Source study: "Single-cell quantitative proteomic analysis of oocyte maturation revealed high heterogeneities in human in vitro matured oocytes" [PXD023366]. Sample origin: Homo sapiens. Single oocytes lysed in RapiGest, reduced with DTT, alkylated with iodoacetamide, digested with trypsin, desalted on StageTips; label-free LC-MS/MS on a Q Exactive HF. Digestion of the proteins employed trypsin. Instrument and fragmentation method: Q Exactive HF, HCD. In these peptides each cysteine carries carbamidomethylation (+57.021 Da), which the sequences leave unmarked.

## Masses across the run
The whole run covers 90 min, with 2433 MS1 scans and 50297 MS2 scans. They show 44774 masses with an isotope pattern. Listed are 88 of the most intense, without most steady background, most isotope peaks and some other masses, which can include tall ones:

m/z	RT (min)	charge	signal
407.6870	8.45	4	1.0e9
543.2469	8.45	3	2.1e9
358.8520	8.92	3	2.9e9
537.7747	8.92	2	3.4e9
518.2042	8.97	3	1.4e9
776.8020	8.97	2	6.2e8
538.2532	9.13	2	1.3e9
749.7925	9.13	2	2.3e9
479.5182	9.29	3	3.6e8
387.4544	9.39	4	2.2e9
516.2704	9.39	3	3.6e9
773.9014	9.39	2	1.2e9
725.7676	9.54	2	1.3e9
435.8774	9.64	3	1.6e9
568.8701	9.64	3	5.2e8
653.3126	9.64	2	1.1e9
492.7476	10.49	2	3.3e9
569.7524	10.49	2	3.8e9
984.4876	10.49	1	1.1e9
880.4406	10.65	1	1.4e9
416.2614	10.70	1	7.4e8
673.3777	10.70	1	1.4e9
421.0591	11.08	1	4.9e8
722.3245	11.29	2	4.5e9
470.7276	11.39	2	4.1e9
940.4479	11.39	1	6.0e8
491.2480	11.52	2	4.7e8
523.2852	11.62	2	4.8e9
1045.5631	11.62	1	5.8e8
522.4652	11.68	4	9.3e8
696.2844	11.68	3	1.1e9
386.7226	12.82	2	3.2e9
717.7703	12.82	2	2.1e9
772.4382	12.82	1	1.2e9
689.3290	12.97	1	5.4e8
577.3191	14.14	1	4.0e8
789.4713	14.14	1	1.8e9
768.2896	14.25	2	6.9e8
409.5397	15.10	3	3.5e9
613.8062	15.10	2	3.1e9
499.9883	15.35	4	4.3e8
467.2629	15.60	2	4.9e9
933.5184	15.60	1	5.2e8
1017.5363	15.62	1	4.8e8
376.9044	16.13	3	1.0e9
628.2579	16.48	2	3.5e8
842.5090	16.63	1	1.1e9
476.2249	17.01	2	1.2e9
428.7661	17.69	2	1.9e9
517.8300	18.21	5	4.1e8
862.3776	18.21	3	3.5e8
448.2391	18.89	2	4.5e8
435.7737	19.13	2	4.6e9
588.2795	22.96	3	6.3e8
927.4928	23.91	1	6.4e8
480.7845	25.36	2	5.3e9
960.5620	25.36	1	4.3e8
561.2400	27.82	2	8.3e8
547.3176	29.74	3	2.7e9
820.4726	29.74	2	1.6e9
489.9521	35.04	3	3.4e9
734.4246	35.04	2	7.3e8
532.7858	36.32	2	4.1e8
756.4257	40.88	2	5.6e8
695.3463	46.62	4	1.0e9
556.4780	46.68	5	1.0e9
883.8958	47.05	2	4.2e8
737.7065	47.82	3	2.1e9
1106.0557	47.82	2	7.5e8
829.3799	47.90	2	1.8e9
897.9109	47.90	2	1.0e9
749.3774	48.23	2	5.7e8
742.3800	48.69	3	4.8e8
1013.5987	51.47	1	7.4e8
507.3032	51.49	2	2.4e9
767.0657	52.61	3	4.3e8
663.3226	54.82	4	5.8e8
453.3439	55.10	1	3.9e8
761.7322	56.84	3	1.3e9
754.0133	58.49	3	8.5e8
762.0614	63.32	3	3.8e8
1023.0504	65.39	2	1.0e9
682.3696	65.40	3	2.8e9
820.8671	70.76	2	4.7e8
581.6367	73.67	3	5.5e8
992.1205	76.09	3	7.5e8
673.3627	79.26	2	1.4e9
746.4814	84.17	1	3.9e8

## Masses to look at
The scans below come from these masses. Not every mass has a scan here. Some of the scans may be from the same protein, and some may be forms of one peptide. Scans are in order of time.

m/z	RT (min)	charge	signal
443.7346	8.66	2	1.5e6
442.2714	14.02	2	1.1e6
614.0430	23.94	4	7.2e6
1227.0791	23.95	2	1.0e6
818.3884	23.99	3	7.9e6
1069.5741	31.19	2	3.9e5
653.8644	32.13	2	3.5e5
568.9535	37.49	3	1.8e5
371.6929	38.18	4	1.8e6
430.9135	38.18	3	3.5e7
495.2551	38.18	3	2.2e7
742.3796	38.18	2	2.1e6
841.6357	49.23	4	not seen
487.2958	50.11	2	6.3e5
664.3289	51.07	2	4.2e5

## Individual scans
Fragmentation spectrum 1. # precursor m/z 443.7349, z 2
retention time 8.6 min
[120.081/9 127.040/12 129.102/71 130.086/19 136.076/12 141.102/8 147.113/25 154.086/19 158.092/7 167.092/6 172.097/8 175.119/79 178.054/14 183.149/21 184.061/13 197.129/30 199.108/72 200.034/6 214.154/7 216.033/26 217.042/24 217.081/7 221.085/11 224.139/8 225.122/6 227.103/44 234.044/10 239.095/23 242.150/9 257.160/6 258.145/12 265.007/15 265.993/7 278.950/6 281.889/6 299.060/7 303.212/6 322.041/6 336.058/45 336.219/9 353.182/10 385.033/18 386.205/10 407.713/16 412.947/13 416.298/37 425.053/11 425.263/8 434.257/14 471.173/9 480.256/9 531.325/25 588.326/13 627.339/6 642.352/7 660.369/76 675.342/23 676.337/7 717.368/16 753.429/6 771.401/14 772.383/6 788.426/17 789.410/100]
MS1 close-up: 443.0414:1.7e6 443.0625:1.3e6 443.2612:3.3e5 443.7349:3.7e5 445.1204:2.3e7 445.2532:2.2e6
Best candidate: PEEDLKR (prob. 85%) / PEEDIKR (prob. 15%)
Protein: T-complex protein 1 subunit eta (CCT7, Q99832) (or a close relative)
Peak labels for the leading candidate:
  158.09 y1-NH3
  175.12 y1
  199.11 a2
  227.10 b2
  257.16 y4-H2O^2
  303.21 y2
  386.21 y6-H2O^2
  416.30 y3
  471.17 b4
  531.33 y4
  642.35 y5-H2O
  660.37 y5
  771.40 y6-H2O
  772.38 y6-NH3
  789.41 y6

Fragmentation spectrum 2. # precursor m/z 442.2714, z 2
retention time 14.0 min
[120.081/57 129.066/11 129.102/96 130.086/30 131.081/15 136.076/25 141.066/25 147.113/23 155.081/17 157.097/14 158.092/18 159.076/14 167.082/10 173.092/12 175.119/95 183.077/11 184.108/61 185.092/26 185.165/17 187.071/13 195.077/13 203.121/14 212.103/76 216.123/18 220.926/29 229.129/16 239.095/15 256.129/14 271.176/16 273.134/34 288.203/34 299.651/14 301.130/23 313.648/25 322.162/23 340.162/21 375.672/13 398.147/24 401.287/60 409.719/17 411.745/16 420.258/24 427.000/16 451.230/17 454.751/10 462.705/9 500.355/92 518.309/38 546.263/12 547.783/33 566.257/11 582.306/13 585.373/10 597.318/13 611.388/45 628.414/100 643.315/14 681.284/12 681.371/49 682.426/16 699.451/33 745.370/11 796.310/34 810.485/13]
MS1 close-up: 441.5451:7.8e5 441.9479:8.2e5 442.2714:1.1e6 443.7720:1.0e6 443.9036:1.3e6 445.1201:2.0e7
Best candidate: TT[Dehydrated]AQVLIR (prob. 45%) / T[Dehydrated]TAQVLIR (prob. 45%)
Protein: Aldo-keto reductase family 1 member B1 (AKR1B1, P15121) (or a close relative)
Peak labels for the leading candidate:
  157.10 a2
  158.09 y1-NH3
  167.08 b2-H2O
  175.12 y1
  185.09 b2
  256.13 b3
  271.18 y2-NH3
  288.20 y2
  401.29 y3
  500.36 y4
  611.39 y5-NH3
  628.41 y5
  682.43 y6-NH3
  699.45 y6

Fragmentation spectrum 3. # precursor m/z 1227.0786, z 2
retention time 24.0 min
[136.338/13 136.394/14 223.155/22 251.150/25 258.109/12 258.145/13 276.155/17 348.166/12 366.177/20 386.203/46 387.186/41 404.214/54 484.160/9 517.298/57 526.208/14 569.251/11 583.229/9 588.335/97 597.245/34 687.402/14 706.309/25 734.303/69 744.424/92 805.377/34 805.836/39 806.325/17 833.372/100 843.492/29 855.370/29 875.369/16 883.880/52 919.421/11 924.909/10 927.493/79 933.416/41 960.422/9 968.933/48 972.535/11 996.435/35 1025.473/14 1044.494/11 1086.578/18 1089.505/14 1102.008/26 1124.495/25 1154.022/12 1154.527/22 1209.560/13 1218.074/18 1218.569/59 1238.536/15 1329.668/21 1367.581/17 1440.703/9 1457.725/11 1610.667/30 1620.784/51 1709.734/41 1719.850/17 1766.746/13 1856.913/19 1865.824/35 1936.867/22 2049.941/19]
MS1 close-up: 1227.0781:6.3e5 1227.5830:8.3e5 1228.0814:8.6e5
Best candidate: HIDCAHVYQNENEVGVAIQEK (prob. 99%)
Protein: Aldo-keto reductase family 1 member B1 (AKR1B1, P15121)
Peak labels:
  223.16 a2
  251.15 b2
  258.11 int. QE
  258.15 y2-H2O
  276.16 y2
  348.17 b3-H2O
  366.18 b3
  386.20 y3-H2O
  387.19 y3-NH3
  404.21 y3
  484.16 int. DCAH
  517.30 y4
  526.21 b4
  569.25 a5
  588.34 y5
  597.25 b5
  687.40 y6
  706.31 a6
  734.30 b6
  744.42 y7
  805.38 a7
  805.84 b13^2
  833.37 b7
  843.49 y8
  855.37 b14^2
  875.37 b15-NH3^2
  883.88 b15^2
  924.91 b16-NH3^2
  933.42 b16^2
  960.42 b17-NH3^2
  968.93 b17^2
  972.54 y9
  996.44 b8
  1025.47 b18^2
  1044.49 y18^2
  1086.58 y10
  1089.51 b19^2
  1102.01 y19^2
  1124.50 b9
  1154.02 b20^2
  1154.53 b20^2 isotope
  1218.07 p-H2O^2
  1218.57 p-NH3^2
  1238.54 b10
  1329.67 y12
  1367.58 b11
  1440.70 y13-NH3
  1457.73 y13
  1610.67 b13
  1620.78 y14
  1709.73 b14
  1719.85 y15
  1766.75 b15
  1856.91 y16
  1865.82 b16
  1936.87 b17
  2049.94 b18

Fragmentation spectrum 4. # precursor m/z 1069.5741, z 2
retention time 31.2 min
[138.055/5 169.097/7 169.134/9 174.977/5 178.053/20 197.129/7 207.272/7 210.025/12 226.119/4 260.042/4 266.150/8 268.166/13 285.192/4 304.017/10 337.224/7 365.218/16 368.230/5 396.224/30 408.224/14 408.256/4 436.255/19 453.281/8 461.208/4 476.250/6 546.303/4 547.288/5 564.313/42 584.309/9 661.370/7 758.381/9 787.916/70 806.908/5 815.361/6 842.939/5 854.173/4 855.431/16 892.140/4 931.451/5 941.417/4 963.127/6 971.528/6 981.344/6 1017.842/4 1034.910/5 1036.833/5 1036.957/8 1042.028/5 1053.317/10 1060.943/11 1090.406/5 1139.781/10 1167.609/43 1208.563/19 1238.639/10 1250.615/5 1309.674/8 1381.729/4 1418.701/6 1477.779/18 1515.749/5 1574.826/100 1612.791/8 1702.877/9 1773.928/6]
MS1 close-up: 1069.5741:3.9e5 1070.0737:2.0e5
Best candidate: PAPVAQPPAAAPPSAVGSSAAAPR (prob. 90%)
Protein: Coiled-coil-helix-coiled-coil-helix domain-containing protein 2 (CHCHD2, Q9Y6H1) (or a close relative)
Peak labels:
  169.10 b2
  169.13 int. PV-CO
  197.13 int. PV
  226.12 int. QP
  266.15 b3
  268.17 int. APV
  337.22 a4
  365.22 b4
  396.22 int. PVAQ
  408.22 int. PPAAA
  436.26 b5
  546.30 b6-H2O
  547.29 b6-NH3
  564.31 b6
  584.31 y13^2
  661.37 b7
  787.92 y18^2
  842.94 y19-H2O^2
  971.53 b11
  1167.61 y13
  1238.64 y14
  1309.67 y15
  1477.78 y17
  1574.83 y18
  1702.88 y19
  1773.93 y20

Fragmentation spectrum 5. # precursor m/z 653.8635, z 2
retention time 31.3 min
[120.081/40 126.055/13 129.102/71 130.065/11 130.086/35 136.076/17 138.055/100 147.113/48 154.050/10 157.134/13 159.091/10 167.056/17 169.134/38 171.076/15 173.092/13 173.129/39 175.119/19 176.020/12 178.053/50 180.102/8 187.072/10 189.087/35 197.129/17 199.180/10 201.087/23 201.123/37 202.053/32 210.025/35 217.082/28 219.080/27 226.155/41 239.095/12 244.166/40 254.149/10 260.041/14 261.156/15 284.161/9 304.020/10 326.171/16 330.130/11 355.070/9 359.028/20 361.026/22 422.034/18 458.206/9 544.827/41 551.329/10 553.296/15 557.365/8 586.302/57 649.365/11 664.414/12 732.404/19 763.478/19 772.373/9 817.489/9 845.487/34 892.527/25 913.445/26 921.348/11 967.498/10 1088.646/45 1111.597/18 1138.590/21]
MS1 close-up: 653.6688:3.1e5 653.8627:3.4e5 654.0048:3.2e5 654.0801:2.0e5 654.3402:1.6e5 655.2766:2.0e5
Best candidate: AM[Oxidation]PVEVLGHLPK (prob. 99%)
Protein: KH domain-containing protein 3 (KHDC3L, Q587J8)
Peak labels:
  129.10 y1-H2O
  130.09 y1-NH3
  147.11 y1
  219.08 b2
  226.16 y2-H2O
  244.17 y2
  326.17 int. PVE
  544.83 y10^2
  551.33 y5
  664.41 y6
  763.48 y7
  892.53 y8
  1088.65 y10

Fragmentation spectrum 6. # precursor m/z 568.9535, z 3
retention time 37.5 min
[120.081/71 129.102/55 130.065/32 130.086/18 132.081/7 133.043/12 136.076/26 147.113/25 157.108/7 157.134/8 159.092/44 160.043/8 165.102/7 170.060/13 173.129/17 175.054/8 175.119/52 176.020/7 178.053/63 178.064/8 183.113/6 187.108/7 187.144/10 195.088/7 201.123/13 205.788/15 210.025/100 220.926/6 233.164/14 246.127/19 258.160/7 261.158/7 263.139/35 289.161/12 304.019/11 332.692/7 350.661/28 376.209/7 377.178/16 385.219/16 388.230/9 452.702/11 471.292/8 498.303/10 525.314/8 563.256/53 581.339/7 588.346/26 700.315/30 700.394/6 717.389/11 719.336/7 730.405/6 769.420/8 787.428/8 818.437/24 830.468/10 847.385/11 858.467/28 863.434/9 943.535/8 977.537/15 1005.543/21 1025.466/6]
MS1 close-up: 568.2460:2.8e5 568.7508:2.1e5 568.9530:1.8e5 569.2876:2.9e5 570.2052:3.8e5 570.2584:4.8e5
Best candidate: RLDLTTSAFHWSDR (prob. 99%)
Protein: Protein FAM98C (FAM98C, Q17RN3)
Peak labels:
  120.08 immonium F
  157.11 y1-H2O
  159.09 immonium W
  175.12 y1
  350.66 y5^2
  377.18 y3
  385.22 b3
  498.30 b4
  563.26 y4
  581.34 b5-H2O
  700.32 y5
  700.39 b6
  769.42 b7-H2O
  787.43 b7
  830.47 a8
  847.39 y6
  858.47 b8
  977.54 a9
  1005.54 b9

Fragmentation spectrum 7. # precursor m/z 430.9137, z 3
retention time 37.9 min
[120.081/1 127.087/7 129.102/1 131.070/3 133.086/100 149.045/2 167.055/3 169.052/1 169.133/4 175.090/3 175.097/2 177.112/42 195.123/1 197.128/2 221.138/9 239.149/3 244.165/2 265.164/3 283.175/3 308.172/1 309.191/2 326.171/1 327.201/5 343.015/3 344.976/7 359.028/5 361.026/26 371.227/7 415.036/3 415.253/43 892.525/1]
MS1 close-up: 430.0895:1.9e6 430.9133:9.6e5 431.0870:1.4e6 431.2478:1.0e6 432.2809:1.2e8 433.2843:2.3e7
Best candidate: AMPVEVLGHLPK (prob. 60%)
Protein: KH domain-containing protein 3 (KHDC3L, Q587J8), if the peptide is right
Peak labels:
  129.10 y1-H2O
  175.09 a2
  239.15 y4-NH3^2
  244.17 y2
  892.53 y8

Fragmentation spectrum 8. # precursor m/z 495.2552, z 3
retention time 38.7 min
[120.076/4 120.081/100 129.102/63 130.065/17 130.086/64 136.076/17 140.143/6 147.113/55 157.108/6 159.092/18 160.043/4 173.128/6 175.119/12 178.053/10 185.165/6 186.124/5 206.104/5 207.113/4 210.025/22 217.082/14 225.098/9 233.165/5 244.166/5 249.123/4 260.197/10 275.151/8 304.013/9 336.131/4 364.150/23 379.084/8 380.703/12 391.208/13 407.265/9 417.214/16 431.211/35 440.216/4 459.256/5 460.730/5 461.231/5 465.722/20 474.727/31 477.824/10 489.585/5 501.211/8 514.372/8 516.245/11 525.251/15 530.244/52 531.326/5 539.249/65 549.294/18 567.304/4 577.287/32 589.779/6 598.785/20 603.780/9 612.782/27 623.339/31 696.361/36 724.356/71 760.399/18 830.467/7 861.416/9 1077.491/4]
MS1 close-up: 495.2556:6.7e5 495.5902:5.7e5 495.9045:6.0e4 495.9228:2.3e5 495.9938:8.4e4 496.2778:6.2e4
Best candidate: RFSWFHSEFLK (prob. 99%)
Protein: KH domain-containing protein 3 (KHDC3L, Q587J8)
Peak labels:
  120.08 immonium F
  129.10 y1-H2O
  130.09 y1-NH3
  147.11 y1
  159.09 immonium W
  217.08 int. SE
  225.10 int. HS
  260.20 y2
  364.15 int. SEF
  380.70 y6^2
  391.21 b3
  407.27 y3
  431.21 b6^2
  465.72 b7-H2O^2
  474.73 b7^2
  501.21 int. FHSE
  530.24 b8-H2O^2
  539.25 b8^2
  549.29 a4
  577.29 b4
  603.78 b9-H2O^2
  612.78 b9^2
  623.34 y5
  696.36 a5
  724.36 b5
  760.40 y6
  861.42 b6
  1077.49 b8

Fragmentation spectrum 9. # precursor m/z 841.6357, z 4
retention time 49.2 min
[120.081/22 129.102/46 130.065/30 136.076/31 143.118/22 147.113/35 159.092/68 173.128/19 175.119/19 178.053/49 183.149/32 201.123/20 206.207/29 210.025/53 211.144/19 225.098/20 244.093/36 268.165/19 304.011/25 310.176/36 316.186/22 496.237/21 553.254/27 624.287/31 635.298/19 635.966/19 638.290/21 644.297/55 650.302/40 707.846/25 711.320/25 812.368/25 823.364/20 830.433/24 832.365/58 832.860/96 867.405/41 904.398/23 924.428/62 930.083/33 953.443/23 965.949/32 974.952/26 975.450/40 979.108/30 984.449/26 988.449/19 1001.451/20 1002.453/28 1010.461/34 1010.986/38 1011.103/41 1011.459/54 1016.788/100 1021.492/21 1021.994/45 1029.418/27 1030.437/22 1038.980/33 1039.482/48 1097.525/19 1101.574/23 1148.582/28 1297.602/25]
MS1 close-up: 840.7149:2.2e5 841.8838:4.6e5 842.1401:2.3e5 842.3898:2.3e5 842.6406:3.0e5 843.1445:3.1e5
Best candidate: GLTEGLHGFHVHEFGDNTAGCTSAGPHFNPLS (prob. 90%)
Protein: Superoxide dismutase [Cu-Zn] (SOD1, P00441)
Peak labels:
  120.08 immonium F
  143.12 a2
  201.12 y2-H2O
  316.19 y3
  644.30 y12^2
  650.30 b18^3
  707.85 b13^2
  867.41 b16^2
  924.43 b17^2
  965.95 b18-H2O^2
  974.95 b18^2
  975.45 b18^2 isotope
  988.45 y28^3
  1010.46 b19^2
  1016.79 b29^3
  1038.98 b20^2
  1039.48 b20^2 isotope
  1148.58 b11

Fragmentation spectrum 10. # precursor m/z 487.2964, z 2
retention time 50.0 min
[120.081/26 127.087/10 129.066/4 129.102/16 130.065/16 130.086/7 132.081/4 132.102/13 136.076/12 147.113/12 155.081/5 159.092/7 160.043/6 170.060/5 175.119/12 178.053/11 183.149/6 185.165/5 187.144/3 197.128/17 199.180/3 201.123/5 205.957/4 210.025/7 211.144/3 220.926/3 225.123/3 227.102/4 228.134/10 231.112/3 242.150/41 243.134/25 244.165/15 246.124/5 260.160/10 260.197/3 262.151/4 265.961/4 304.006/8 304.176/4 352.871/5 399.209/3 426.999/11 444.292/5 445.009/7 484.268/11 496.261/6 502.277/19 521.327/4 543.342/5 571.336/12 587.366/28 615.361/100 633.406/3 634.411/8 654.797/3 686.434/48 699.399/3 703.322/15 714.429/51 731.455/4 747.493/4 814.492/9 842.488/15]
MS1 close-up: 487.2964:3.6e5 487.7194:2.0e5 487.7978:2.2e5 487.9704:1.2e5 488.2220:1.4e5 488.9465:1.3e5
Best candidate: RFPTLVQL (prob. 98%)
Protein: KH domain-containing protein 3 (KHDC3L, Q587J8)
Peak labels:
  120.08 immonium F
  132.10 y1
  242.15 y2-H2O
  243.13 y2-NH3
  260.16 y2
  304.18 b2
  484.27 b4-H2O
  502.28 b4
  587.37 a5
  615.36 b5
  686.43 a6
  714.43 b6
  814.49 a7
  842.49 b7

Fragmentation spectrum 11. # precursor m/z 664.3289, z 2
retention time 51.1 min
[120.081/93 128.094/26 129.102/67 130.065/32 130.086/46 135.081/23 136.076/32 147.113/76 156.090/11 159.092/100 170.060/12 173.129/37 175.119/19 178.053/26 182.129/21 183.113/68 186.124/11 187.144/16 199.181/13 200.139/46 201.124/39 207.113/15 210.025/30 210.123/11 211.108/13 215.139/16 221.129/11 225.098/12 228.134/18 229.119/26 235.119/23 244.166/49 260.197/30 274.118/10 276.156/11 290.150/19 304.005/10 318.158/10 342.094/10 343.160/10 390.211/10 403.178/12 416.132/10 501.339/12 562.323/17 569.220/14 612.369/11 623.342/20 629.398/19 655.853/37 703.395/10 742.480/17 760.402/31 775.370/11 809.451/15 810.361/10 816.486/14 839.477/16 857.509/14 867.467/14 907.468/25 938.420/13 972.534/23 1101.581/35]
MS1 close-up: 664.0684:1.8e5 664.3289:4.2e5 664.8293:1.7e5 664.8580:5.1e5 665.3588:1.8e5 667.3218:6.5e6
Against scan 8, the neutral mass is about 156.10 Da lighter. The peaks in common include scan 8's y1, y2, y5 and y6.
Best candidate: FSWFHSEFLK (prob. 99%)
Protein: KH domain-containing protein 3 (KHDC3L, Q587J8)
Peak labels:
  120.08 immonium F
  129.10 y1-H2O
  130.09 y1-NH3
  147.11 y1
  159.09 immonium W
  207.11 a2
  260.20 y2
  403.18 b3-H2O
  623.34 y5
  760.40 y6
  907.47 y7
Apparently also in the isolation window: QVEDDIQQLLK (2+, m/z 664.86): b2 228.13, y4 501.34, y5 629.40, y6 742.48, y7 857.51, y8 972.53, y9 1101.58

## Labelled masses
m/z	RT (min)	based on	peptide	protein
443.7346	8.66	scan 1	PEEDLKR	CCT7 (or a close relative)
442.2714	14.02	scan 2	TT[Dehydrated]AQVLIR (site uncertain)	AKR1B1 (or a close relative)
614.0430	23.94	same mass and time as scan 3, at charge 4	HIDCAHVYQNENEVGVAIQEK	AKR1B1
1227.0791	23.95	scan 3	HIDCAHVYQNENEVGVAIQEK	AKR1B1
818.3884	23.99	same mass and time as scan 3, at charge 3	HIDCAHVYQNENEVGVAIQEK	AKR1B1
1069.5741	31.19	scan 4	PAPVAQPPAAAPPSAVGSSAAAPR	CHCHD2 (or a close relative)
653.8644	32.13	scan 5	AM[Oxidation]PVEVLGHLPK	KHDC3L
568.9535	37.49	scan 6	RLDLTTSAFHWSDR	FAM98C
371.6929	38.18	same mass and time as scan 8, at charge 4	RFSWFHSEFLK	KHDC3L
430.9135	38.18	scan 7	AMPVEVLGHLPK (uncertain)	KHDC3L, if the peptide is right
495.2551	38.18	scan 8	RFSWFHSEFLK	KHDC3L
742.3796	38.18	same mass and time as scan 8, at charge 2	RFSWFHSEFLK	KHDC3L
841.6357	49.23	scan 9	GLTEGLHGFHVHEFGDNTAGCTSAGPHFNPLS	SOD1
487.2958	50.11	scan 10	RFPTLVQL	KHDC3L
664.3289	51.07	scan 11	FSWFHSEFLK	KHDC3L

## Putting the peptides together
- Scans 2 and 3: 2 peptides of Aldo-keto reductase family 1 member B1 (AKR1B1, P15121). These scans cover residues 42-62 and 244-251 of its 316 residues. 1 of the peptides could also come from a close relative.
- Scans 5, 8, 10 and 11: 4 peptides of KH domain-containing protein 3 (KHDC3L, Q587J8). These scans cover residues 6-13 and 18-40 of its 217 residues. Scan 7 may belong here too.